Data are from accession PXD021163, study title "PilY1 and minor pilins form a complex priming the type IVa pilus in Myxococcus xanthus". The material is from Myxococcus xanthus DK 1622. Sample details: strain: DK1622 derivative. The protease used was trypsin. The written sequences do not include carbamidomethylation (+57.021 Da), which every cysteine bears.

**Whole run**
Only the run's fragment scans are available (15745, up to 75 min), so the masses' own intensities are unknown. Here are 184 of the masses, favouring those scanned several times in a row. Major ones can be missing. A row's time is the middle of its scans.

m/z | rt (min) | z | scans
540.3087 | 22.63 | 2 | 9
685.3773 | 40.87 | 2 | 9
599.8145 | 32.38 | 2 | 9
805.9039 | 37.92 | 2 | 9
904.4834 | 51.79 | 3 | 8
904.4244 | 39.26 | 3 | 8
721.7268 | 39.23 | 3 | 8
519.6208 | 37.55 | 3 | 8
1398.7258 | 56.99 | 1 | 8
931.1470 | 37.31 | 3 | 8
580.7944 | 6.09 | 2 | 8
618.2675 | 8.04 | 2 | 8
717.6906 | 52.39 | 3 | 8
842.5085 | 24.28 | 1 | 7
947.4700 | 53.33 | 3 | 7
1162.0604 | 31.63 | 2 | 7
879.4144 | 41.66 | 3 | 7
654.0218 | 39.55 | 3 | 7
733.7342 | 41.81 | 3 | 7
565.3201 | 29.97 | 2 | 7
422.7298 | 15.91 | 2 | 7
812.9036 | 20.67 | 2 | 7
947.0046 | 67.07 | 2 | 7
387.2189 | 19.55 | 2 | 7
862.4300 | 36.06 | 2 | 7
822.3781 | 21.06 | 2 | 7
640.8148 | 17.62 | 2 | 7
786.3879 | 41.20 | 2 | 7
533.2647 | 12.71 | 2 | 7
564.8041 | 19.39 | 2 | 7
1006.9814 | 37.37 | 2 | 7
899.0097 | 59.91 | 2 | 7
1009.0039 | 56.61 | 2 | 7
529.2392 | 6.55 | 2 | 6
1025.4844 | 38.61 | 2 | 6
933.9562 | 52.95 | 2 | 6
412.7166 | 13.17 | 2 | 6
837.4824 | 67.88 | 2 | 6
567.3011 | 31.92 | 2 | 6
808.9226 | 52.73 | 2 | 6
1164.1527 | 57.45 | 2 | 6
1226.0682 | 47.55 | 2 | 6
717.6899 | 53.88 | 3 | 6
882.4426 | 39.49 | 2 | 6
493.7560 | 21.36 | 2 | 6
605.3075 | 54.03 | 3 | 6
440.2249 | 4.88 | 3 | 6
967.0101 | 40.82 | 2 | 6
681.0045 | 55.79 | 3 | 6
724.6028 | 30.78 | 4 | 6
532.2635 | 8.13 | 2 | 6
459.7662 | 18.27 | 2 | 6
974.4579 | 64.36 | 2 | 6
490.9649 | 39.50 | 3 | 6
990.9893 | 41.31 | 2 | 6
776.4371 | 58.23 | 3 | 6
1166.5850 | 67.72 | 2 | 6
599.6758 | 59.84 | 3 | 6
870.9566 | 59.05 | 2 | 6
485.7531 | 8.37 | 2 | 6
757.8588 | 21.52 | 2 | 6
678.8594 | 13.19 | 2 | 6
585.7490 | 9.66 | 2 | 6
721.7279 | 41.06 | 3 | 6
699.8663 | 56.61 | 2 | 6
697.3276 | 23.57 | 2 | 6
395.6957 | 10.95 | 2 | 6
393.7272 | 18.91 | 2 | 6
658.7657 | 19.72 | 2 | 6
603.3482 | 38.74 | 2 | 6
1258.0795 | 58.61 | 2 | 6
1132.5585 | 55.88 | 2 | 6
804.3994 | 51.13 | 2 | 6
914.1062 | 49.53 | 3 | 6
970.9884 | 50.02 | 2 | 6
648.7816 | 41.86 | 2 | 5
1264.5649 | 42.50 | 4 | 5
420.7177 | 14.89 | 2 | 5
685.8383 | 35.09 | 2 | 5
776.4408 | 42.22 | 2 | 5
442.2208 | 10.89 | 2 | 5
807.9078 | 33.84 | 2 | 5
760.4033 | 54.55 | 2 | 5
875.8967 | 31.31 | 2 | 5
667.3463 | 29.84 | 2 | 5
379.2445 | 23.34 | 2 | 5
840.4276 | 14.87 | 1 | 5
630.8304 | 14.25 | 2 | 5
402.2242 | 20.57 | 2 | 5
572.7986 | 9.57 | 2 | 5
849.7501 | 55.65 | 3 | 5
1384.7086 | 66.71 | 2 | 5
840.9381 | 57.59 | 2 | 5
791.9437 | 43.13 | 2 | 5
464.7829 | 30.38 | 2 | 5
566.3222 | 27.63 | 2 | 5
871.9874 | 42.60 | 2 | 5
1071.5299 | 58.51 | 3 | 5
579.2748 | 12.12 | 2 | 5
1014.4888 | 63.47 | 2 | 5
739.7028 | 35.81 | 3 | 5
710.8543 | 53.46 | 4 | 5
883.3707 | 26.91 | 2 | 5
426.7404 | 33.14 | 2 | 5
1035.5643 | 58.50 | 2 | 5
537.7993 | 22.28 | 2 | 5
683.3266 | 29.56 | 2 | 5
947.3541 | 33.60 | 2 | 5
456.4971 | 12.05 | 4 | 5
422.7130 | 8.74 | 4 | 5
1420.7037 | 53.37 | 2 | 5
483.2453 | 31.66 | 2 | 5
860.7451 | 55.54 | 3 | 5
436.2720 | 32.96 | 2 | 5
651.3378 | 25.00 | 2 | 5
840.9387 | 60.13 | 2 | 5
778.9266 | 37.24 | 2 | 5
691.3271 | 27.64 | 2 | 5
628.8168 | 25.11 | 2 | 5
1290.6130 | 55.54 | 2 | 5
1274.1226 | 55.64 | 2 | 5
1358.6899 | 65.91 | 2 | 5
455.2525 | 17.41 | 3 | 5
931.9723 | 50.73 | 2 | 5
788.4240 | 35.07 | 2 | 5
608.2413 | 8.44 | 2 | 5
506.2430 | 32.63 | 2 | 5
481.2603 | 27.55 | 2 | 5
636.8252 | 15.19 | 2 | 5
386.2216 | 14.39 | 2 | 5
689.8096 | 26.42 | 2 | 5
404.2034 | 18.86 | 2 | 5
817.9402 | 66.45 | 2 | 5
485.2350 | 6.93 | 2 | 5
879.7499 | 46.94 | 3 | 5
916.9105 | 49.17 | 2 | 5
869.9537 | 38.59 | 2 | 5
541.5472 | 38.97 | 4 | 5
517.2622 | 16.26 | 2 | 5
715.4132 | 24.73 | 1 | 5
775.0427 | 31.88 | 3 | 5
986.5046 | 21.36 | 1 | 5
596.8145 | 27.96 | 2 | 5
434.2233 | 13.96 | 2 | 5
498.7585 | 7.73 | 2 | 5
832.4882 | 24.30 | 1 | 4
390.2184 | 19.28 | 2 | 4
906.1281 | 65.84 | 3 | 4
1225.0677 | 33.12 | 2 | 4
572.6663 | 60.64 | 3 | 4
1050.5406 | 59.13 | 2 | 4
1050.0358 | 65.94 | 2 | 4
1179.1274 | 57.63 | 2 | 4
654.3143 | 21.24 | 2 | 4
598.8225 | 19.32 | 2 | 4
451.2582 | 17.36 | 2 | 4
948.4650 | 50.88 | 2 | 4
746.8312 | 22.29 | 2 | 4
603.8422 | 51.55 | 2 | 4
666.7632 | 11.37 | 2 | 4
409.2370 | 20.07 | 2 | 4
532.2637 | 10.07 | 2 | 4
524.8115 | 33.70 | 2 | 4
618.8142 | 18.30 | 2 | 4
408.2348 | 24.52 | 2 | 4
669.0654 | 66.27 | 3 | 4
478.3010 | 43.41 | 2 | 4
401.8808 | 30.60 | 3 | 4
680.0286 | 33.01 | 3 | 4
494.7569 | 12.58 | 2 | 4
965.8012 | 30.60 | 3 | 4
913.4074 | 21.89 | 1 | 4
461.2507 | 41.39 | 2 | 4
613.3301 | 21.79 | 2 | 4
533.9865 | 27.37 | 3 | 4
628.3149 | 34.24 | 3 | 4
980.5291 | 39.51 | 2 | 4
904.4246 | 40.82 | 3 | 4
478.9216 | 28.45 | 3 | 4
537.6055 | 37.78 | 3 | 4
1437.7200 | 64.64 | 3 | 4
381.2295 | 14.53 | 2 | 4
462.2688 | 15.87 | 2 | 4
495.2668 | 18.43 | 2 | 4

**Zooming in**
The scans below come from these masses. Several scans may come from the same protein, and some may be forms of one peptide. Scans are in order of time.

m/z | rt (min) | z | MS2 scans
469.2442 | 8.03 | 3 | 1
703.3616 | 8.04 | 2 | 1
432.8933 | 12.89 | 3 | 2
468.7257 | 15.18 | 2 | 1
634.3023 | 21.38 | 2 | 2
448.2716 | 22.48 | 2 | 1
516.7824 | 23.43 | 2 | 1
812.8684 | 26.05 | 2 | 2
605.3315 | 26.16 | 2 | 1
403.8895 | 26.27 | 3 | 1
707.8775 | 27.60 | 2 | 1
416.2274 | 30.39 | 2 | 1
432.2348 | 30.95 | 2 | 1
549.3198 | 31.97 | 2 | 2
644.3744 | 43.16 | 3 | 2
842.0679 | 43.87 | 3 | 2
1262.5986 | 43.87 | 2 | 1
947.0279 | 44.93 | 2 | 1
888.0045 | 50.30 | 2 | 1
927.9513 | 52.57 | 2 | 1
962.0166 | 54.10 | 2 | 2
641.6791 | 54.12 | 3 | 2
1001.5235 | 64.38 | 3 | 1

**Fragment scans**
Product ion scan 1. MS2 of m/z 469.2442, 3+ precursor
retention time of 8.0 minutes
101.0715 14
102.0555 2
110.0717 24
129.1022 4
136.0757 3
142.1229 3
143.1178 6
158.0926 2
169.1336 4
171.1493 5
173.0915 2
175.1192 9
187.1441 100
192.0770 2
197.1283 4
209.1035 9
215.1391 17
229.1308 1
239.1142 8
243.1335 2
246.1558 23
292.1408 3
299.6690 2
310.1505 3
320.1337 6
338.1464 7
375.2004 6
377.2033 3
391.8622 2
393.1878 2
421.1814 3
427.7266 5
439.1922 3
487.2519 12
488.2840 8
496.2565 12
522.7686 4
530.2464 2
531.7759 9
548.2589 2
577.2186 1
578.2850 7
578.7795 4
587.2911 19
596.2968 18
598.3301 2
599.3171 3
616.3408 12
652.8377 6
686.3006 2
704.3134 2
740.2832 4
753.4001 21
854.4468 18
Marked peaks: [(175.1192, "y1 +R"), (246.1558, "y2 +A"), (375.2004, "y3 +E"), (488.2840, "y4 +L"), (616.3408, "y5 +Q"), (753.4001, "y6 +H"), (377.2033, "y6++"), (854.4468, "y7 +T"), (427.7266, "y7++"), (496.2565, "y8++ +H"), (531.7759, "y9++ +A"), (596.2968, "y10++ +E"), (652.8377, "y11++ +L"), (215.1391, "b2 +TL"), (158.0926, "y1-NH3"), (229.1308, "y2-NH3"), (598.3301, "y5-H2O"), (599.3171, "y5-NH3"), (299.6690, "y5-H2O++"), (487.2519, "y8-H2O++"), (522.7686, "y9-H2O++"), (587.2911, "y10-H2O++"), (197.1283, "b2-H2O"), (187.1441, "a2"), (209.1035, "internal AH"), (239.1142, "internal HT"), (243.1335, "internal LE"), (292.1408, "internal AHT-H2O"), (310.1505, "internal AHT"), (320.1337, "internal EAH-H2O"), (338.1464, "internal EAH"), (439.1922, "internal EAHT"), (101.0715, "Q immonium"), (102.0555, "E immonium"), (110.0717, "H immonium")]
Suggested sequence: TLEAHTHQLEAR
Assignment confidence: almost certain

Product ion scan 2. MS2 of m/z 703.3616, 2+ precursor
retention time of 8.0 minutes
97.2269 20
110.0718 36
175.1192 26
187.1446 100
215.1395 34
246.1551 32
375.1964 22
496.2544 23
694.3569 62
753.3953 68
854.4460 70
Same neutral mass as scan 1, in a different charge state and at about the same time. Recurring here: that scan's b2, y1, y2, y3, y6, y7 and y8++.
Marked peaks: [(175.1192, "y1 +R"), (246.1551, "y2 +A"), (375.1964, "y3 +E"), (753.3953, "y6 +HQL"), (854.4460, "y7 +T"), (496.2544, "y8++ +H"), (215.1395, "b2 +TL"), (187.1446, "a2"), (694.3569, "prec-H2O++"), (110.0718, "H immonium")]
Suggested sequence: TLEAHTHQLEAR
Assignment confidence: almost certain

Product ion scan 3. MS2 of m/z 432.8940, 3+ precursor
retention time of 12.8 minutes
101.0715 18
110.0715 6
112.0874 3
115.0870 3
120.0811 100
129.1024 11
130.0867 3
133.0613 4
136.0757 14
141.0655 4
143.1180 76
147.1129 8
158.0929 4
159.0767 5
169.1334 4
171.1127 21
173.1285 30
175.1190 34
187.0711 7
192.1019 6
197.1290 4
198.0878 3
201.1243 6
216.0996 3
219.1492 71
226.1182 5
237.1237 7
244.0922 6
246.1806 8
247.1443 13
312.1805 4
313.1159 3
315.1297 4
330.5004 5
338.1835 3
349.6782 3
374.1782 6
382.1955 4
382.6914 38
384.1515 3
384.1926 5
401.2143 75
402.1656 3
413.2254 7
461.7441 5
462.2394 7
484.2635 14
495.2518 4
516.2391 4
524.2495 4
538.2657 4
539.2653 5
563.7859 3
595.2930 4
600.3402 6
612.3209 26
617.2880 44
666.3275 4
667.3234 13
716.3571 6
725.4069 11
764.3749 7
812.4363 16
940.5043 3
Marked peaks: [(175.1190, "y1 +R"), (312.1805, "y2 +H"), (413.2254, "y3 +T"), (484.2635, "y4 +A"), (612.3209, "y5 +Q"), (725.4069, "y6 +I"), (812.4363, "y7 +S"), (940.5043, "y8 +Q"), (563.7859, "y10++ +AD"), (171.1127, "b2 +GL"), (158.0929, "y1-NH3"), (595.2930, "y5-NH3"), (461.7441, "y8-H2O++"), (462.2394, "y8-NH3++"), (143.1180, "a2"), (315.1297, "internal ADQ"), (402.1656, "internal ADQS"), (101.0715, "Q immonium"), (110.0715, "H immonium"), (112.0874, "R-NH3 immonium")]
Suggested sequence: GLADQSIQATHR
Assignment confidence: almost certain

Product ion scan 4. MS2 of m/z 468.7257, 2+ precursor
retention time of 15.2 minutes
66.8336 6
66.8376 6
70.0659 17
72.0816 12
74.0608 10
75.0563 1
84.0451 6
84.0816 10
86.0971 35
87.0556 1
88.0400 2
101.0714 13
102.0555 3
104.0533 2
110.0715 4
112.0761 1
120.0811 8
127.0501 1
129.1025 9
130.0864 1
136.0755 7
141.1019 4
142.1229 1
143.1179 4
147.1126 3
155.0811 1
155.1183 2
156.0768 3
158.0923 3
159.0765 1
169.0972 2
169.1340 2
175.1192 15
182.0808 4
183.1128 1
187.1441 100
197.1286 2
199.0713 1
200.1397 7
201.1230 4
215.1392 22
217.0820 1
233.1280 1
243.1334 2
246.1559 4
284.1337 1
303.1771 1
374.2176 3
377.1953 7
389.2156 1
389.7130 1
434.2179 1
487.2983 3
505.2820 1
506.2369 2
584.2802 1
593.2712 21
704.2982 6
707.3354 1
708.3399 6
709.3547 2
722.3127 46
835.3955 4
Marked peaks: [(175.1192, "y1 +R"), (246.1559, "y2 +A"), (377.1953, "y3 +M"), (506.2369, "y4 +E"), (593.2712, "y5 +S"), (722.3127, "y6 +E"), (835.3955, "y7 +L"), (215.1392, "b2 +TL"), (158.0923, "y1-NH3"), (704.2982, "y6-H2O"), (197.1286, "b2-H2O"), (74.0608, "a1"), (187.1441, "a2"), (199.0713, "internal ES-H2O"), (217.0820, "internal ES"), (243.1334, "internal LE"), (84.0451, "E-H2O immonium"), (86.0971, "L/I immonium"), (102.0555, "E immonium"), (104.0533, "M immonium")]
Suggested sequence: TLESEMAR
Assignment confidence: almost certain

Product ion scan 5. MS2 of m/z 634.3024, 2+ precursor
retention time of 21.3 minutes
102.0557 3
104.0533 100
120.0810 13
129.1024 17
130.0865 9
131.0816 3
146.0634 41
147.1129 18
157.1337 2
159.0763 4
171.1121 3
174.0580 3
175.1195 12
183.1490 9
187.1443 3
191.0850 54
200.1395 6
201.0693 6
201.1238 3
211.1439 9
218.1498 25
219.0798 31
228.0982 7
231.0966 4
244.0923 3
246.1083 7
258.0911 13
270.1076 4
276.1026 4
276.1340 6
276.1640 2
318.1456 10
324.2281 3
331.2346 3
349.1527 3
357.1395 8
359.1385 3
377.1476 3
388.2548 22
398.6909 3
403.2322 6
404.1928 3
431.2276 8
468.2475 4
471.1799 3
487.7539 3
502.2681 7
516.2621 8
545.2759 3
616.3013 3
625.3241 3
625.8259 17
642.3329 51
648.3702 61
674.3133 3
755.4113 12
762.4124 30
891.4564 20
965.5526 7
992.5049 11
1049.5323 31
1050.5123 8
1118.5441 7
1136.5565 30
Marked peaks: [(147.1129, "y1 +K"), (218.1498, "y2 +A"), (331.2346, "y3 +L"), (388.2548, "y4 +G"), (648.3702, "y6 +PY"), (762.4124, "y7 +N"), (891.4564, "y8 +E"), (992.5049, "y9 +T"), (1049.5323, "y10 +G"), (1136.5565, "y11 +S"), (219.0798, "b2 +MS"), (276.1026, "b3 +G"), (377.1476, "b4 +T"), (129.1024, "y1-H2O"), (130.0865, "y1-NH3"), (200.1395, "y2-H2O"), (201.1238, "y2-NH3"), (487.7539, "y9-H2O++"), (516.2621, "y10-H2O++"), (1118.5441, "y11-H2O"), (201.0693, "b2-H2O"), (258.0911, "b3-H2O"), (359.1385, "b4-H2O"), (191.0850, "a2"), (349.1527, "a4"), (131.0816, "internal GT-CO"), (159.0763, "internal GT"), (171.1121, "internal GL"), (228.0982, "internal SGT-H2O"), (231.0966, "internal TE"), (244.0923, "internal EN"), (246.1083, "internal SGT"), (318.1456, "internal PYG"), (431.2276, "internal PYGL"), (502.2681, "internal PYGLA"), (102.0557, "E immonium"), (104.0533, "M immonium")]
Suggested sequence: MSGTENPYGLAK
Assignment confidence: almost certain

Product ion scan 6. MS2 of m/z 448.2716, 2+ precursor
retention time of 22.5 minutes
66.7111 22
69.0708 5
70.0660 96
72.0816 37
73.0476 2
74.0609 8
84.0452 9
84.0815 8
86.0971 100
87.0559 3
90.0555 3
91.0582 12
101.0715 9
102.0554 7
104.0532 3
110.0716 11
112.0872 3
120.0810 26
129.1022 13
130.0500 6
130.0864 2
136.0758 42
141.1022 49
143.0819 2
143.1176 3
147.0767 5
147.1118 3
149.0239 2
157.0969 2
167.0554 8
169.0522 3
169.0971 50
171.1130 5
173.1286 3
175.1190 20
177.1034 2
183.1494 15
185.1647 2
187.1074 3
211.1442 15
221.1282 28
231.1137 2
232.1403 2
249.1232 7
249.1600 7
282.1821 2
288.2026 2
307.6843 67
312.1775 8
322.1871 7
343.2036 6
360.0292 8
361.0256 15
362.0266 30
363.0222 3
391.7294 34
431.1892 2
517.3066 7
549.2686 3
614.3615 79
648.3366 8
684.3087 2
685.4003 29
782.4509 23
Marked peaks: [(175.1190, "y1 +R"), (288.2026, "y2 +L"), (517.3066, "y4 +TQ"), (614.3615, "y5 +P"), (307.6843, "y5++"), (685.4003, "y6 +A"), (343.2036, "y6++"), (782.4509, "y7 +P"), (391.7294, "y7++"), (211.1442, "b2 +IP"), (282.1821, "b3 +A"), (183.1494, "a2"), (141.1022, "internal PA-CO"), (169.0971, "internal PA"), (70.0660, "P immonium"), (74.0609, "T immonium"), (84.0452, "Q-NH3 immonium"), (86.0971, "L/I immonium"), (101.0715, "Q immonium"), (112.0872, "R-NH3 immonium")]
Suggested sequence: IPAPTQLR
Assignment confidence: almost certain

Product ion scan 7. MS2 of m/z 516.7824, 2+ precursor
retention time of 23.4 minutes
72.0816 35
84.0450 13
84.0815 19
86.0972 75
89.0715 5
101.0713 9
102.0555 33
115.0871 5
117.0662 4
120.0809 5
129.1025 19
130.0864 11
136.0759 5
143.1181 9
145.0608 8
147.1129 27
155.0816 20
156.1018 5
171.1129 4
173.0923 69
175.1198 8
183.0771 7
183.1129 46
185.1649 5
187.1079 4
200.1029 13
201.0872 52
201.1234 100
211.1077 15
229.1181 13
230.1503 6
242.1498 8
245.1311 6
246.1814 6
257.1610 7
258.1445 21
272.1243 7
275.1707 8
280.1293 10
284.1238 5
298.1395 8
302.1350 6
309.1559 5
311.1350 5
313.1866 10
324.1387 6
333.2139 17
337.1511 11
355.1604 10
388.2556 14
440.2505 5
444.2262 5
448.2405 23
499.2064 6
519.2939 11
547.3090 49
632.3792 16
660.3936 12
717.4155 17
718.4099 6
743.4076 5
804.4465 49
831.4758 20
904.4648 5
Marked peaks: [(147.1129, "y1 +K"), (246.1814, "y2 +V"), (333.2139, "y3 +S"), (448.2405, "y4 +D"), (547.3090, "y5 +V"), (660.3936, "y6 +I"), (717.4155, "y7 +G"), (804.4465, "y8 +S"), (229.1181, "b2 +EV"), (129.1025, "y1-H2O"), (130.0864, "y1-NH3"), (211.1077, "b2-H2O"), (298.1395, "b3-H2O"), (355.1604, "b4-H2O"), (102.0555, "a1"), (201.1234, "a2"), (117.0662, "internal SG-CO"), (143.1181, "internal GI-CO"), (145.0608, "internal SG"), (171.1129, "internal GI"), (187.1079, "internal VS"), (258.1445, "internal SGI"), (284.1238, "internal VDS-H2O"), (302.1350, "internal VDS"), (72.0816, "V immonium"), (84.0450, "E-H2O immonium"), (84.0815, "K-NH3 immonium"), (86.0972, "L/I immonium")]
Suggested sequence: EVSGIVDSVK
Assignment confidence: almost certain

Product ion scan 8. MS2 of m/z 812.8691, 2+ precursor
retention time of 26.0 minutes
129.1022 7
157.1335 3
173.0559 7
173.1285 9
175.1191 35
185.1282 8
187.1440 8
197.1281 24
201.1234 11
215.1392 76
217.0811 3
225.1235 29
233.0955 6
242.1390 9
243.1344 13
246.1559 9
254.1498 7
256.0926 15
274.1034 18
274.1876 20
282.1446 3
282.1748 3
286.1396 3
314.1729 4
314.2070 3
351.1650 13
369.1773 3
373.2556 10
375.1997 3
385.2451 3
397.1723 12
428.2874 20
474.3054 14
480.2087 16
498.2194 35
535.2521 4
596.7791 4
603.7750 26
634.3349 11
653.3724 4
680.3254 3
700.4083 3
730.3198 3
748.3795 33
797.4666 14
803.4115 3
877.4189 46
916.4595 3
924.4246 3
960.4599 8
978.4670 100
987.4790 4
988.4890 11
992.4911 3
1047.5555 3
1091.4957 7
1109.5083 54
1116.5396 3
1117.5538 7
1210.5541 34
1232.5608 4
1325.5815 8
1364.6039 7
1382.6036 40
Marked peaks: [(175.1191, "y1 +R"), (274.1876, "y2 +V"), (373.2556, "y3 +V"), (474.3054, "y4 +T"), (634.3349, "y5 +C"), (748.3795, "y6 +N"), (877.4189, "y7 +E"), (978.4670, "y8 +T"), (1109.5083, "y9 +M"), (1210.5541, "y10 +T"), (1325.5815, "y11 +D"), (1382.6036, "y12 +G"), (243.1344, "b2 +EL"), (960.4599, "y8-H2O"), (1091.4957, "y9-H2O"), (596.7791, "y10-H2O++"), (1364.6039, "y12-H2O"), (225.1235, "b2-H2O"), (282.1446, "b3-H2O"), (397.1723, "b4-H2O"), (498.2194, "b5-H2O"), (215.1392, "a2"), (173.0559, "internal GD"), (173.1285, "internal TV-CO"), (201.1234, "internal TV"), (217.0811, "internal DT"), (233.0955, "internal TM"), (256.0926, "internal GDT-H2O"), (274.1034, "internal GDT"), (286.1396, "internal LGD")]
Suggested sequence: ELGDTMTENCTVVR
Assignment confidence: almost certain

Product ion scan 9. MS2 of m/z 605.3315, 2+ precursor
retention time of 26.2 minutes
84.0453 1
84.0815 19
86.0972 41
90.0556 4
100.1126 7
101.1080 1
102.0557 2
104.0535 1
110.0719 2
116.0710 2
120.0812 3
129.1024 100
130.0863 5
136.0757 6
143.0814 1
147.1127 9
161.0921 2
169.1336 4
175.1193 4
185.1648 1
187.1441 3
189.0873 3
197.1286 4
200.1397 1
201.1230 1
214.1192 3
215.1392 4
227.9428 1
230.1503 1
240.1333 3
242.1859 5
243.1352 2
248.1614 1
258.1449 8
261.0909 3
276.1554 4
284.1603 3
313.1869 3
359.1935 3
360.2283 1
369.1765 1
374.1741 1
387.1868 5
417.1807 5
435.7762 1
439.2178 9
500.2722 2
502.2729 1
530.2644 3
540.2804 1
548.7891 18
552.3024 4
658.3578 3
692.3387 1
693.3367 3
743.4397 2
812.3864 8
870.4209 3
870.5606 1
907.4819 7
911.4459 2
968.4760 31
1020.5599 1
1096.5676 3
Marked peaks: [(147.1127, "y1 +K"), (276.1554, "y2 +E"), (439.2178, "y3 +Y"), (552.3024, "y4 +I"), (812.3864, "y6 +ME"), (911.4459, "y7 +V"), (968.4760, "y8 +G"), (1096.5676, "y9 +K"), (548.7891, "y9++"), (242.1859, "b2 +IK"), (658.3578, "b6"), (129.1024, "y1-H2O"), (130.0863, "y1-NH3"), (258.1449, "y2-H2O"), (540.2804, "y9-NH3++"), (215.1392, "internal EI-CO"), (243.1352, "internal EI"), (261.0909, "internal ME"), (374.1741, "internal MEI"), (417.1807, "internal GVME"), (84.0453, "E-H2O immonium"), (84.0815, "K-NH3 immonium"), (86.0972, "L/I immonium"), (101.1080, "K immonium"), (102.0557, "E immonium"), (104.0535, "M immonium"), (136.0757, "Y immonium")]
Suggested sequence: IKGVMEIYEK
Assignment confidence: almost certain

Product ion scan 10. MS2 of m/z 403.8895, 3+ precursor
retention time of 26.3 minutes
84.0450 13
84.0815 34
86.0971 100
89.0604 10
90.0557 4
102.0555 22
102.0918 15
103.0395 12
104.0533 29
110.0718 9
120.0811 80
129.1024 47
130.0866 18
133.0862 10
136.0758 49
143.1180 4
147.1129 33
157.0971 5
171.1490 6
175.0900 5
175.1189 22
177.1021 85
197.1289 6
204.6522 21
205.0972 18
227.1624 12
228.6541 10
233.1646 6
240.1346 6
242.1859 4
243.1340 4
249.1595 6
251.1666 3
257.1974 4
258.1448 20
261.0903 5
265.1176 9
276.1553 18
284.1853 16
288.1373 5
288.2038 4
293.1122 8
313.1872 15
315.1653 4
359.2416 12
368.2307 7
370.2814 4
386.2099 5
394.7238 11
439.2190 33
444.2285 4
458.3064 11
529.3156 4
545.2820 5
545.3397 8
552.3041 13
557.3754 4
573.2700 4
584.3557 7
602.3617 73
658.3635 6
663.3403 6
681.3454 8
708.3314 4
The same neutral mass as scan 9, at another charge and at about the same time. The peaks in common include that scan's b2, b6, y1, y2, y3 and y4.
Marked peaks: [(147.1129, "y1 +K"), (276.1553, "y2 +E"), (439.2190, "y3 +Y"), (552.3041, "y4 +I"), (681.3454, "y5 +E"), (242.1859, "b2 +IK"), (529.3156, "b5 +GVM"), (658.3635, "b6 +E"), (129.1024, "y1-H2O"), (130.0866, "y1-NH3"), (258.1448, "y2-H2O"), (663.3403, "y5-H2O"), (288.1373, "internal GVM"), (84.0450, "E-H2O immonium"), (84.0815, "K-NH3 immonium"), (86.0971, "L/I immonium"), (102.0555, "E immonium"), (104.0533, "M immonium"), (136.0758, "Y immonium")]
Suggested sequence: IKGVMEIYEK
Assignment confidence: almost certain

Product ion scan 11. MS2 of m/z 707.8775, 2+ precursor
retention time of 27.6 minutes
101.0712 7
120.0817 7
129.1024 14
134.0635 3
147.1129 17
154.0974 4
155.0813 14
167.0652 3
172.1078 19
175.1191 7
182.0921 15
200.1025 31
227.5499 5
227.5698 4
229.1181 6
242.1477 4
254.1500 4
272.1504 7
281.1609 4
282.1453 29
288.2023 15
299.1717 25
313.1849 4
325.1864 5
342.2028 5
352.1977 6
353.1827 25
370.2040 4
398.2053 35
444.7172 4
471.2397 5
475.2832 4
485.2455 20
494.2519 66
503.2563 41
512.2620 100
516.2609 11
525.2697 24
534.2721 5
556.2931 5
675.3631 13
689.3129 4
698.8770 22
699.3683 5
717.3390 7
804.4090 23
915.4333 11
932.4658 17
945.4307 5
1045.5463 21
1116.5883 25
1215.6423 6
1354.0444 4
Marked peaks: [(147.1129, "y1 +K"), (475.2832, "y4 +QTV"), (675.3631, "y6 +AE"), (804.4090, "y7 +E"), (932.4658, "y8 +Q"), (1045.5463, "y9 +L"), (1116.5883, "y10 +A"), (1215.6423, "y11 +V"), (200.1025, "b2 +QA"), (299.1717, "b3 +V"), (370.2040, "b4 +A"), (129.1024, "y1-H2O"), (915.4333, "y8-NH3"), (182.0921, "b2-H2O"), (281.1609, "b3-H2O"), (282.1453, "b3-NH3"), (352.1977, "b4-H2O"), (353.1827, "b4-NH3"), (101.0712, "a1"), (172.1078, "a2"), (698.8770, "prec-H2O++"), (699.3683, "prec-NH3++"), (242.1477, "internal LQ"), (313.1849, "internal ALQ")]
Suggested sequence: QAVALQEAEQTVK
Assignment confidence: almost certain

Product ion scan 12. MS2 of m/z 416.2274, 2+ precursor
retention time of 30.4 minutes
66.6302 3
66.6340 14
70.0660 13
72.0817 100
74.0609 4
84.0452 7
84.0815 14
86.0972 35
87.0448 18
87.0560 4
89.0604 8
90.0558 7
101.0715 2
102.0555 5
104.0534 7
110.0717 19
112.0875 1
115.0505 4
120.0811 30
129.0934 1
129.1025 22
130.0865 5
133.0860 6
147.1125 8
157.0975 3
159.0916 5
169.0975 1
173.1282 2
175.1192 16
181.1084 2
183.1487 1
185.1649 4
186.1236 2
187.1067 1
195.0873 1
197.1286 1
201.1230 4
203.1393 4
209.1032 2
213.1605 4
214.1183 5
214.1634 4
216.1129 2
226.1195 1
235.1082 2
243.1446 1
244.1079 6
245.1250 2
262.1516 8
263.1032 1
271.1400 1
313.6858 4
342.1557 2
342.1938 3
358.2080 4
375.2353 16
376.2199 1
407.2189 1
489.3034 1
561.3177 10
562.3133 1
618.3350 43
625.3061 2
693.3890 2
Marked peaks: [(175.1192, "y1 +R"), (262.1516, "y2 +S"), (375.2353, "y3 +L"), (561.3177, "y4 +W"), (618.3350, "y5 +G"), (115.0505, "b2 +GG"), (214.1183, "b3 +V"), (271.1400, "b4 +G"), (245.1250, "y2-NH3"), (358.2080, "y3-NH3"), (87.0560, "a2"), (186.1236, "a3"), (243.1446, "a4"), (407.2189, "prec-H2O++"), (129.1025, "internal GV-CO"), (157.0975, "internal GV"), (173.1282, "internal LS-CO"), (201.1230, "internal LS"), (216.1129, "internal GW-CO"), (244.1079, "internal GW"), (72.0817, "V immonium"), (86.0972, "L/I immonium"), (112.0875, "R-NH3 immonium"), (159.0916, "W immonium")]
Suggested sequence: GGVGWLSR
Assignment confidence: almost certain

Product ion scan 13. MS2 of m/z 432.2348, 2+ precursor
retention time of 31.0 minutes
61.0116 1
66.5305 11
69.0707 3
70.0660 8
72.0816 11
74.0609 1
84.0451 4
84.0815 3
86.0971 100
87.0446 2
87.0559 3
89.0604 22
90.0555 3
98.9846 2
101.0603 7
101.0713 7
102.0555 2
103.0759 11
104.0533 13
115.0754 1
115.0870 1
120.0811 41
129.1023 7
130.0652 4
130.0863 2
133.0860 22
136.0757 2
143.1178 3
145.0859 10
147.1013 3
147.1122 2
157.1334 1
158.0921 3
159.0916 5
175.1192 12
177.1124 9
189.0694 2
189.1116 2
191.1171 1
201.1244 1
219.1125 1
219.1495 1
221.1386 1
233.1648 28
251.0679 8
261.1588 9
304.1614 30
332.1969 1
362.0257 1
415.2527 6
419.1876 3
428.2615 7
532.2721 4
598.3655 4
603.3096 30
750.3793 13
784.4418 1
Marked peaks: [(175.1192, "y1 +R"), (304.1614, "y2 +E"), (419.1876, "y3 +D"), (532.2721, "y4 +L"), (603.3096, "y5 +A"), (750.3793, "y6 +F"), (261.1588, "b2 +IF"), (332.1969, "b3 +A"), (158.0921, "y1-NH3"), (233.1648, "a2"), (191.1171, "internal FA-CO"), (219.1125, "internal FA"), (84.0451, "E-H2O immonium"), (86.0971, "L/I immonium"), (102.0555, "E immonium"), (120.0811, "F immonium")]
Suggested sequence: IFALDER
Assignment confidence: almost certain

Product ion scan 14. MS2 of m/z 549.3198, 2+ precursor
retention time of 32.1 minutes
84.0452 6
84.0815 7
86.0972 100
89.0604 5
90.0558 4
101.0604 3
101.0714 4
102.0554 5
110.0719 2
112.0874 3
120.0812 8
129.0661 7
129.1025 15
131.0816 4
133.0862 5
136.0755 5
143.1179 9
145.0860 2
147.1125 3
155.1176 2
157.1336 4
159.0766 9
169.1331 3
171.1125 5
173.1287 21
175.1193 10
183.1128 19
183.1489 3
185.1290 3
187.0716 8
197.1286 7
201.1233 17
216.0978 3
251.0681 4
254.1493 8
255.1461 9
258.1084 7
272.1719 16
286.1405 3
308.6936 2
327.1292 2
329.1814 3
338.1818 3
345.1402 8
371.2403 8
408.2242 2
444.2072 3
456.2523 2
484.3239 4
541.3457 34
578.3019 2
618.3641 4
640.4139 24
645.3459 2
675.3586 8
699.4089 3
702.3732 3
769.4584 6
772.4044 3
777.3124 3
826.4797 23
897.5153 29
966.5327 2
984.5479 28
Marked peaks: [(175.1193, "y1 +R"), (272.1719, "y2 +P"), (371.2403, "y3 +V"), (484.3239, "y4 +L"), (541.3457, "y5 +G"), (640.4139, "y6 +V"), (769.4584, "y7 +E"), (897.5153, "y9 +AG"), (984.5479, "y10 +S"), (201.1233, "b2 +IS"), (329.1814, "b4 +AG"), (255.1461, "y2-NH3"), (966.5327, "y10-H2O"), (183.1128, "b2-H2O"), (254.1493, "b3-H2O"), (173.1287, "a2"), (101.0714, "internal AG-CO"), (129.0661, "internal AG"), (131.0816, "internal SA-CO"), (143.1179, "internal GL-CO"), (159.0766, "internal SA"), (169.1331, "internal VP-CO"), (171.1125, "internal GL"), (187.0716, "internal GE"), (197.1286, "internal VP"), (216.0978, "internal SAG"), (258.1084, "internal AGE"), (286.1405, "internal GEV"), (345.1402, "internal SAGE"), (84.0452, "E-H2O immonium"), (86.0972, "L/I immonium"), (102.0554, "E immonium"), (112.0874, "R-NH3 immonium")]
Suggested sequence: ISAGEVGLVPR
Assignment confidence: almost certain

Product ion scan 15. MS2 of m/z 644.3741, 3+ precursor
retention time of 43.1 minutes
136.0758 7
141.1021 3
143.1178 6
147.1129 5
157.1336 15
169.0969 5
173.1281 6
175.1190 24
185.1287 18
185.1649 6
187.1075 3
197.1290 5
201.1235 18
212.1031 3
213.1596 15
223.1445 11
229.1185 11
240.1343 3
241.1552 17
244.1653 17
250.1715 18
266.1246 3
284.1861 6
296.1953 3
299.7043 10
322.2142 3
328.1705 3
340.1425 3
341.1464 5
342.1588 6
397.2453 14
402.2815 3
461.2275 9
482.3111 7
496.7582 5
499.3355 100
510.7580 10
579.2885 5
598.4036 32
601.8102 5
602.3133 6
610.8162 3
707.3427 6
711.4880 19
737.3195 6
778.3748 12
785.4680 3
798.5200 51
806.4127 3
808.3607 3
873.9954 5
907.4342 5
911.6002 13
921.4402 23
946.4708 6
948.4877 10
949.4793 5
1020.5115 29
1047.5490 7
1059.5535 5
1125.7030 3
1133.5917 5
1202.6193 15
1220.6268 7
Marked peaks: [(175.1190, "y1 +R"), (402.2815, "y3 +VK"), (499.3355, "y4 +P"), (250.1715, "y4++"), (598.4036, "y5 +V"), (299.7043, "y5++"), (711.4880, "y6 +L"), (798.5200, "y7 +S"), (911.6002, "y8 +L"), (1125.7030, "y10 +DV"), (873.9954, "y16++"), (185.1287, "b2 +LA"), (579.2885, "b6"), (707.3427, "b7 +Q"), (806.4127, "b8 +V"), (921.4402, "b9 +D"), (461.2275, "b9++"), (1020.5115, "b10 +V"), (510.7580, "b10++"), (1133.5917, "b11 +L"), (1220.6268, "b12 +S"), (610.8162, "b12++"), (482.3111, "y4-NH3"), (1202.6193, "b12-H2O"), (601.8102, "b12-H2O++"), (157.1336, "a2"), (173.1281, "internal LS-CO"), (185.1649, "internal VL-CO"), (197.1290, "internal VP"), (201.1235, "internal LS"), (213.1596, "internal VL"), (266.1246, "internal HQ"), (296.1953, "internal VPV"), (397.2453, "internal SLVP"), (602.3133, "b12-H2O++ isotope")]
Suggested sequence: LAEAGHQVDVLSLVPVKR
Assignment confidence: almost certain

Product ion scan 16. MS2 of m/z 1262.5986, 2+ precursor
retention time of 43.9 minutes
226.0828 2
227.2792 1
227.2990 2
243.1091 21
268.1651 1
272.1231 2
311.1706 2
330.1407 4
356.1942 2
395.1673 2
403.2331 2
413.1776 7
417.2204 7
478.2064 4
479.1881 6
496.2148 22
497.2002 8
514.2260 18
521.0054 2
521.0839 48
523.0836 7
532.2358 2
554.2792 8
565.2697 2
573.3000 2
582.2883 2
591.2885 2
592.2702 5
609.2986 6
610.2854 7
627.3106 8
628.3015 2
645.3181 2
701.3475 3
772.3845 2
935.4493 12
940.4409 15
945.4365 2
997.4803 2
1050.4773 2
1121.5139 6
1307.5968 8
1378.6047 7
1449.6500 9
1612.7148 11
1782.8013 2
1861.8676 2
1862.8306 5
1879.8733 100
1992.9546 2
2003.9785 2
Marked peaks: [(417.2204, "y4"), (554.2792, "y5 +H"), (701.3475, "y6 +F"), (772.3845, "y7 +A"), (935.4493, "y8 +Y"), (1050.4773, "y9 +D"), (1121.5139, "y10 +A"), (1378.6047, "y13 +AGE"), (1449.6500, "y14 +A"), (1612.7148, "y15 +Y"), (1879.8733, "y18 +PGL"), (940.4409, "y18++"), (1992.9546, "y19 +I"), (243.1091, "b2 +NQ"), (330.1407, "b3 +S"), (532.2358, "b5 +TT"), (645.3181, "b6 +I"), (1861.8676, "y18-H2O"), (1862.8306, "y18-NH3"), (226.0828, "b2-NH3"), (413.1776, "b4-H2O"), (514.2260, "b5-H2O"), (627.3106, "b6-H2O"), (268.1651, "internal IPG"), (497.2002, "internal DYAF"), (573.3000, "internal PGLYAA")]
Suggested sequence: NQSTTIPGLYAAGEADYAFHGANR
Assignment confidence: almost certain

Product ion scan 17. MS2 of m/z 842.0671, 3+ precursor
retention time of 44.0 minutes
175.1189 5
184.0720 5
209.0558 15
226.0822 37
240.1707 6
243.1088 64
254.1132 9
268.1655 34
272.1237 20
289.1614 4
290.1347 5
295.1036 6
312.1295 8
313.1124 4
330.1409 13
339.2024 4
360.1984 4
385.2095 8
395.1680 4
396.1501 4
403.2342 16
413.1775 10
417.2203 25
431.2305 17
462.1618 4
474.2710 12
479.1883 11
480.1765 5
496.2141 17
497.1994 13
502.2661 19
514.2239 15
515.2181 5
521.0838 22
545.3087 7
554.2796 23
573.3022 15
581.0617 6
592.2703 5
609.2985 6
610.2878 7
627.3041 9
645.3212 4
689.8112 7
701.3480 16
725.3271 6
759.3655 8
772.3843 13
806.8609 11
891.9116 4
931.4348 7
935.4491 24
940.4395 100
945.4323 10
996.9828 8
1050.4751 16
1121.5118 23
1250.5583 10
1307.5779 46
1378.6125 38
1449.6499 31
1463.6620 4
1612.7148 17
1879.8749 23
The same neutral mass as scan 16, at another charge and at about the same time. Recurring here: that scan's y8, y9, y10, y13, y14, y15, y18 and y18++.
Marked peaks: [(175.1189, "y1 +R"), (289.1614, "y2 +N"), (360.1984, "y3 +A"), (417.2203, "y4 +G"), (554.2796, "y5 +H"), (701.3480, "y6 +F"), (772.3843, "y7 +A"), (935.4491, "y8 +Y"), (1050.4751, "y9 +D"), (1121.5118, "y10 +A"), (1250.5583, "y11 +E"), (1307.5779, "y12 +G"), (1378.6125, "y13 +A"), (689.8112, "y13++"), (1449.6499, "y14 +A"), (725.3271, "y14++"), (1612.7148, "y15 +Y"), (806.8609, "y15++"), (891.9116, "y17++ +GL"), (1879.8749, "y18 +P"), (940.4395, "y18++"), (996.9828, "y19++ +I"), (243.1088, "b2 +NQ"), (330.1409, "b3 +S"), (645.3212, "b6 +TTI"), (931.4348, "y18-H2O++"), (226.0822, "b2-NH3"), (312.1295, "b3-H2O"), (313.1124, "b3-NH3"), (413.1775, "b4-H2O"), (514.2239, "b5-H2O"), (627.3041, "b6-H2O"), (268.1655, "internal IPG"), (272.1237, "internal STT-H2O"), (290.1347, "internal STT"), (431.2305, "internal PGLY"), (497.1994, "internal DYAF"), (502.2661, "internal PGLYA"), (573.3022, "internal PGLYAA")]
Suggested sequence: NQSTTIPGLYAAGEADYAFHGANR
Assignment confidence: almost certain

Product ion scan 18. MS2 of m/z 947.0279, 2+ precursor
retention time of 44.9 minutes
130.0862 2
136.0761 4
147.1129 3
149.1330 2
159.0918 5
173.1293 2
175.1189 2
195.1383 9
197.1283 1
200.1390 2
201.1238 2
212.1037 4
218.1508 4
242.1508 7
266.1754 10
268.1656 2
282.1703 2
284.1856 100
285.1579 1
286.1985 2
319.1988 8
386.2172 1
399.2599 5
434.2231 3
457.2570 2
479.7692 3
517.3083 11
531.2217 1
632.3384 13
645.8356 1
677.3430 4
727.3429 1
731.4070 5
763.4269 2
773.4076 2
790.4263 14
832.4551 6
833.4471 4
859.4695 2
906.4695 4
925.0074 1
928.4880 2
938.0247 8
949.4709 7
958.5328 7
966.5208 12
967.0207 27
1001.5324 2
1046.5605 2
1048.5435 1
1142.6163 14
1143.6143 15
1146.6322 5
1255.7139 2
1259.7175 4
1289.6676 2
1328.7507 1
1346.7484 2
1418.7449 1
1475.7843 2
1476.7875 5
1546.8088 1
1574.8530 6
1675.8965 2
Marked peaks: [(147.1129, "y1 +K"), (218.1508, "y2 +A"), (319.1988, "y3 +T"), (434.2231, "y4 +D"), (1146.6322, "b12"), (1259.7175, "b13 +I"), (1346.7484, "b14 +S"), (1574.8530, "b16 +LD"), (1675.8965, "b17 +T"), (130.0862, "y1-NH3"), (200.1390, "y2-H2O"), (201.1238, "y2-NH3"), (859.4695, "y17-NH3++"), (1328.7507, "b14-H2O"), (938.0247, "prec-H2O++")]
Suggested sequence: GTPGPRPLGDVVISLDTAK
Assignment confidence: highly likely

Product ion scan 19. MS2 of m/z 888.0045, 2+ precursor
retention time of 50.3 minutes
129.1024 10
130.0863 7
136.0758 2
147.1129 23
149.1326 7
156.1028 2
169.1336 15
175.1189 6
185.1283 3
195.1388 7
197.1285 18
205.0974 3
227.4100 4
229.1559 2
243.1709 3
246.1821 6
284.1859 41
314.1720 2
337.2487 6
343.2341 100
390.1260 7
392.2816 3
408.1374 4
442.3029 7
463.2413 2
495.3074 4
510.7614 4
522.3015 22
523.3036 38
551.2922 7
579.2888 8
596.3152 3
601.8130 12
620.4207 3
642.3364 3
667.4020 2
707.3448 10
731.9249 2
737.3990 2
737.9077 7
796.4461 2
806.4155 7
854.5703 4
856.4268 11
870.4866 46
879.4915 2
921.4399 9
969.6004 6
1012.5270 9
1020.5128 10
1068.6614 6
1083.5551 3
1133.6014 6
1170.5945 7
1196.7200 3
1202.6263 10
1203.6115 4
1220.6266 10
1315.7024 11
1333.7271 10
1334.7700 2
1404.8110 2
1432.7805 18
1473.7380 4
Relative to scan 15, this peptide measures about 156.11 Da lighter. The peaks in common include scan 15's b6, b7, b8, b9, b10, b10++, b11 and b12. Shifted by that mass: scan 15's y3 to 246.1821 (y2 here), y4 to 343.2341 (y3 here), y5 to 442.3029 (y4 here), y10 to 969.6004 (y9 here).
Marked peaks: [(147.1129, "y1 +K"), (246.1821, "y2 +V"), (343.2341, "y3 +P"), (442.3029, "y4 +V"), (854.5703, "y8"), (969.6004, "y9 +D"), (1068.6614, "y10 +V"), (1196.7200, "y11 +Q"), (667.4020, "y12++ +H"), (185.1283, "b2 +LA"), (314.1720, "b3 +E"), (579.2888, "b6 +AGH"), (707.3448, "b7 +Q"), (806.4155, "b8 +V"), (921.4399, "b9 +D"), (1020.5128, "b10 +V"), (510.7614, "b10++"), (1133.6014, "b11 +L"), (1220.6266, "b12 +S"), (1333.7271, "b13 +L"), (1432.7805, "b14 +V"), (129.1024, "y1-H2O"), (130.0863, "y1-NH3"), (229.1559, "y2-NH3"), (1202.6263, "b12-H2O"), (1203.6115, "b12-NH3"), (601.8130, "b12-H2O++"), (1315.7024, "b13-H2O"), (551.2922, "a6"), (879.4915, "prec-NH3++"), (169.1336, "internal VP-CO"), (197.1285, "internal VP")]
Suggested sequence: LAEAGHQVDVLSLVPVK
Assignment confidence: almost certain

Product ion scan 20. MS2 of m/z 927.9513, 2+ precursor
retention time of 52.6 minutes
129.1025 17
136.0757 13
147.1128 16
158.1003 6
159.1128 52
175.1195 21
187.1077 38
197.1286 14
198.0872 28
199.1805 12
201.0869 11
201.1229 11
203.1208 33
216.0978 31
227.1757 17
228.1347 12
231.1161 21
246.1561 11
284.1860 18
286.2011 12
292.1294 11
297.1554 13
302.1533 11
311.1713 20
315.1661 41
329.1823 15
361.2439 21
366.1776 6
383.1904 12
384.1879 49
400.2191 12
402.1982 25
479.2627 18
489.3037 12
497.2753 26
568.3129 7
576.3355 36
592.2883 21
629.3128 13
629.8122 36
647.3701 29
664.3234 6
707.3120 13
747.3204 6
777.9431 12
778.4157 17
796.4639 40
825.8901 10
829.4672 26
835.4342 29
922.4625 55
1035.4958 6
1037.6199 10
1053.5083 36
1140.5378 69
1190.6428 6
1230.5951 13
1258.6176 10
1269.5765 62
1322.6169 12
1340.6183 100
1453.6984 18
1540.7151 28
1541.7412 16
Marked peaks: [(147.1128, "y1 +K"), (361.2439, "y3 +TL"), (489.3037, "y4 +Q"), (576.3355, "y5 +S"), (647.3701, "y6 +A"), (778.4157, "y7 +M"), (835.4342, "y8 +G"), (922.4625, "y9 +S"), (1053.5083, "y10 +M"), (1140.5378, "y11 +S"), (1269.5765, "y12 +E"), (1340.6183, "y13 +A"), (1453.6984, "y14 +L"), (187.1077, "b2 +SV"), (315.1661, "b3 +Q"), (402.1982, "b4 +S"), (129.1025, "y1-H2O"), (1035.4958, "y10-H2O"), (1322.6169, "y13-H2O"), (825.8901, "y16-H2O++"), (297.1554, "b3-H2O"), (384.1879, "b4-H2O"), (497.2753, "b5-H2O"), (568.3129, "b6-H2O"), (159.1128, "a2"), (198.0872, "internal QS-H2O"), (201.0869, "internal AE"), (201.1229, "internal SL"), (216.0978, "internal QS"), (228.1347, "internal VQ"), (311.1713, "internal QSL-H2O"), (329.1823, "internal QSL"), (400.2191, "internal QSLA")]
Suggested sequence: SVQSLAESMSGMASQTLK
Assignment confidence: almost certain

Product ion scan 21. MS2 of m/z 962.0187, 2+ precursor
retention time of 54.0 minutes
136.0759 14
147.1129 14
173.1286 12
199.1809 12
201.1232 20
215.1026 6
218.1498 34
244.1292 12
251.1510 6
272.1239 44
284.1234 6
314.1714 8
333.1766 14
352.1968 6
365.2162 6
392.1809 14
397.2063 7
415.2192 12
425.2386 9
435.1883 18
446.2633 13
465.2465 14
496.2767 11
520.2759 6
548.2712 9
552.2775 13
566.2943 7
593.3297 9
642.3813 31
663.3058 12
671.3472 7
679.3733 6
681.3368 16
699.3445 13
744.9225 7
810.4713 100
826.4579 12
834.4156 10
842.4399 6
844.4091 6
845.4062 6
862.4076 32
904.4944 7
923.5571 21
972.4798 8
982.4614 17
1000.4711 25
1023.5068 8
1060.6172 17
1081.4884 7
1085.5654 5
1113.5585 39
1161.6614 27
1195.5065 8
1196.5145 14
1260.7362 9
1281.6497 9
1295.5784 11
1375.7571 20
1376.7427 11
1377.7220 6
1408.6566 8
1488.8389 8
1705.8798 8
Marked peaks: [(147.1129, "y1 +K"), (218.1498, "y2 +A"), (333.1766, "y3 +D"), (446.2633, "y4 +L"), (642.3813, "y6 +PV"), (810.4713, "y8 +PA"), (923.5571, "y9 +I"), (1060.6172, "y10 +H"), (1161.6614, "y11 +T"), (1260.7362, "y12 +V"), (1375.7571, "y13 +D"), (1488.8389, "y14 +L"), (744.9225, "y14++"), (826.4579, "y15++ +Y"), (904.4944, "y17++ +GV"), (272.1239, "b3 +DGV"), (435.1883, "b4 +Y"), (548.2712, "b5 +L"), (663.3058, "b6 +D"), (1000.4711, "b9 +VTH"), (1113.5585, "b10 +I"), (1281.6497, "b12 +PA"), (1705.8798, "b16"), (201.1232, "y2-NH3"), (679.3733, "y13-H2O++"), (845.4062, "b8-H2O"), (982.4614, "b9-H2O"), (244.1292, "a3"), (520.2759, "a5"), (972.4798, "a9"), (1085.5654, "a10"), (215.1026, "internal DV"), (251.1510, "internal HI"), (352.1968, "internal THI"), (365.2162, "internal PAPV"), (392.1809, "internal YLD"), (425.2386, "internal PVLD"), (496.2767, "internal PVLDA"), (593.3297, "internal PAPVLD"), (136.0759, "Y immonium")]
Suggested sequence: DGVYLDVTHIPAPVLDAK
Assignment confidence: almost certain

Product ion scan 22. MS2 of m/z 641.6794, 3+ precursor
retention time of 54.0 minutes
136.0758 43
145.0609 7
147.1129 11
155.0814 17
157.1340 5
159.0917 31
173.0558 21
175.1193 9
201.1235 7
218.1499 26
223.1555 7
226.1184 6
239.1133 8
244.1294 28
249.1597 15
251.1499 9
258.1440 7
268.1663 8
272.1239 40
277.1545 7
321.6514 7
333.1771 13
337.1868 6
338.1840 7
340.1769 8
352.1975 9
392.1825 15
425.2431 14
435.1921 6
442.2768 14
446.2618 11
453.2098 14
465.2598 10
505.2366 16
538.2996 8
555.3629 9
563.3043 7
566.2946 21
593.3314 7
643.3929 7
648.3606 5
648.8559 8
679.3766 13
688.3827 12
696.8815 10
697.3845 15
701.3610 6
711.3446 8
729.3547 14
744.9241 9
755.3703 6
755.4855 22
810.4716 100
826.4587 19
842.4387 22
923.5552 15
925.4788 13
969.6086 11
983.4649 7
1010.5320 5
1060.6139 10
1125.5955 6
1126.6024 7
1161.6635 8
The same neutral mass as scan 21, at another charge and at about the same time. Recurring here: that scan's y3, y4, y8, y9, y10, y11, y14++ and y15++.
Marked peaks: [(147.1129, "y1 +K"), (218.1499, "y2 +A"), (333.1771, "y3 +D"), (446.2618, "y4 +L"), (810.4716, "y8"), (923.5552, "y9 +I"), (1060.6139, "y10 +H"), (1161.6635, "y11 +T"), (688.3827, "y13++ +DV"), (744.9241, "y14++ +L"), (826.4587, "y15++ +Y"), (173.0558, "b2 +DG"), (272.1239, "b3 +V"), (435.1921, "b4 +Y"), (201.1235, "y2-NH3"), (679.3766, "y13-H2O++"), (145.0609, "a2"), (244.1294, "a3"), (223.1555, "internal HI-CO"), (239.1133, "internal TH"), (249.1597, "internal YL-CO"), (251.1499, "internal HI"), (268.1663, "internal APV"), (277.1545, "internal YL"), (338.1840, "internal VTH"), (352.1975, "internal THI"), (392.1825, "internal YLD"), (425.2431, "internal PVLD"), (453.2098, "internal DVTH"), (593.3314, "internal PAPVLD"), (136.0758, "Y immonium")]
Suggested sequence: DGVYLDVTHIPAPVLDAK
Assignment confidence: almost certain

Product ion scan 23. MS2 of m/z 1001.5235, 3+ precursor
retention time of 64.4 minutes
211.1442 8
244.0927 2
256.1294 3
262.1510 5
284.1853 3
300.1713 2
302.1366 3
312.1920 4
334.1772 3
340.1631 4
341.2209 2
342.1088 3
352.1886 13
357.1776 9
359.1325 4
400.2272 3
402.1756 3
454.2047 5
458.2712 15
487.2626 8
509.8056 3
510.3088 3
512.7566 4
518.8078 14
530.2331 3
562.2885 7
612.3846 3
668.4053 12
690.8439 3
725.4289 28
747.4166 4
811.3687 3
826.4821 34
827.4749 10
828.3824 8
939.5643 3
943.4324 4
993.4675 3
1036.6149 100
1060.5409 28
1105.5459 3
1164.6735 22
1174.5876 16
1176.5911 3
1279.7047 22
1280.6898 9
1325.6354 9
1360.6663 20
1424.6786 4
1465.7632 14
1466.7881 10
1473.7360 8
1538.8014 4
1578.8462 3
Marked peaks: [(262.1510, "y2 +SR"), (458.2712, "y4 +PV"), (668.4053, "y6 +PL"), (725.4289, "y7 +G"), (826.4821, "y8 +T"), (939.5643, "y9 +L"), (1036.6149, "y10 +P"), (518.8078, "y10++"), (1164.6735, "y12 +GA"), (1279.7047, "y13 +D"), (1465.7632, "y14 +W"), (1578.8462, "y15 +L"), (828.3824, "b8"), (1325.6354, "b13"), (1424.6786, "b14 +V"), (509.8056, "y10-H2O++"), (256.1294, "b3-H2O"), (357.1776, "b4-H2O"), (811.3687, "b8-NH3"), (1105.5459, "b11-H2O"), (211.1442, "internal PL"), (244.0927, "internal DGA"), (300.1713, "internal LW"), (302.1366, "internal VSD"), (312.1920, "internal PLT"), (340.1631, "internal PNQ"), (359.1325, "internal WDG"), (454.2047, "internal PNQN"), (510.3088, "y10-H2O++ isotope")]
Suggested sequence: ATTTPNQNPVVSDVLWDGAPLTGPLPVSR
Assignment confidence: highly likely

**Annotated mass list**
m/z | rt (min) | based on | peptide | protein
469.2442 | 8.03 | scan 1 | TLEAHTHQLEAR | Methyl-accepting chemotaxis protein (MCP) signaling domain (Q1D6S3)
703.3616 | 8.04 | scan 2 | TLEAHTHQLEAR | Methyl-accepting chemotaxis protein (MCP) signaling domain (Q1D6S3)
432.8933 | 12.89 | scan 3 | GLADQSIQATHR | Methyl-accepting chemotaxis protein (MCP) signaling domain (Q1D6S3)
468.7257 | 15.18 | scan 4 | TLESEMAR | ybeY
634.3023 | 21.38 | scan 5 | MSGTENPYGLAK | sdhA
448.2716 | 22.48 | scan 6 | IPAPTQLR | Lipoprotein (Q1D930)
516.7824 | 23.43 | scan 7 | EVSGIVDSVK | Methyl-accepting chemotaxis protein (MCP) signaling domain (Q1D6S3)
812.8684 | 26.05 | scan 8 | ELGDTMTENCTVVR | sdhA
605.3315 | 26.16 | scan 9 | IKGVMEIYEK | sdhA
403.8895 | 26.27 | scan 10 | IKGVMEIYEK | sdhA
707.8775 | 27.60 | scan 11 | QAVALQEAEQTVK | Methyl-accepting chemotaxis protein (MCP) signaling domain (Q1D6S3)
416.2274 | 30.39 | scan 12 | GGVGWLSR | Lipoprotein (Q1DE05)
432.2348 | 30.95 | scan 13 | IFALDER | Methyl-accepting chemotaxis protein (MCP) signaling domain (Q1D6S3)
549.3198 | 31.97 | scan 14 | ISAGEVGLVPR | ybeY
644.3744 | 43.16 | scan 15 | LAEAGHQVDVLSLVPVKR | sdhA
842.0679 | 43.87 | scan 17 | NQSTTIPGLYAAGEADYAFHGANR | sdhA
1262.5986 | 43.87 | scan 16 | NQSTTIPGLYAAGEADYAFHGANR | sdhA
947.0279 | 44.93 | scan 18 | GTPGPRPLGDVVISLDTAK | ybeY
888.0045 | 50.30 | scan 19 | LAEAGHQVDVLSLVPVK | sdhA
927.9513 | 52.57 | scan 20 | SVQSLAESMSGMASQTLK | Methyl-accepting chemotaxis protein (MCP) signaling domain (Q1D6S3)
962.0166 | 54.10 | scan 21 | DGVYLDVTHIPAPVLDAK | sdhA
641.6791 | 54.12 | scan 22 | DGVYLDVTHIPAPVLDAK | sdhA
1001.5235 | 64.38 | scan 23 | ATTTPNQNPVVSDVLWDGAPLTGPLPVSR | Lipoprotein (Q1DE05)

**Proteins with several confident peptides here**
- Scans 1, 2, 3, 7, 11, 13 and 20: 6 peptides of Methyl-accepting chemotaxis protein (MCP) signaling domain (MXAN_3453, Q1D6S3). These scans cover residues 426-437, 476-488, 543-549, 552-561, 597-608 and 706-723 of its 737 residues.
- Scans 4, 14 and 18: 3 peptides of Endoribonuclease YbeY (ybeY, Q1D375). These scans cover residues 82-92, 206-224 and 233-240 of its 294 residues.
- Scans 5, 8, 9, 10, 15, 16, 17, 19, 21 and 22: 7 peptides of succinate dehydrogenase (sdhA, Q1D6J1). These scans cover residues 24-41, 321-348, 392-415 and 471-496 of its 626 residues.
- Scans 12 and 23: 2 peptides of Lipoprotein (MXAN_0857, Q1DE05). These scans cover residues 169-197 and 276-283 of its 289 residues.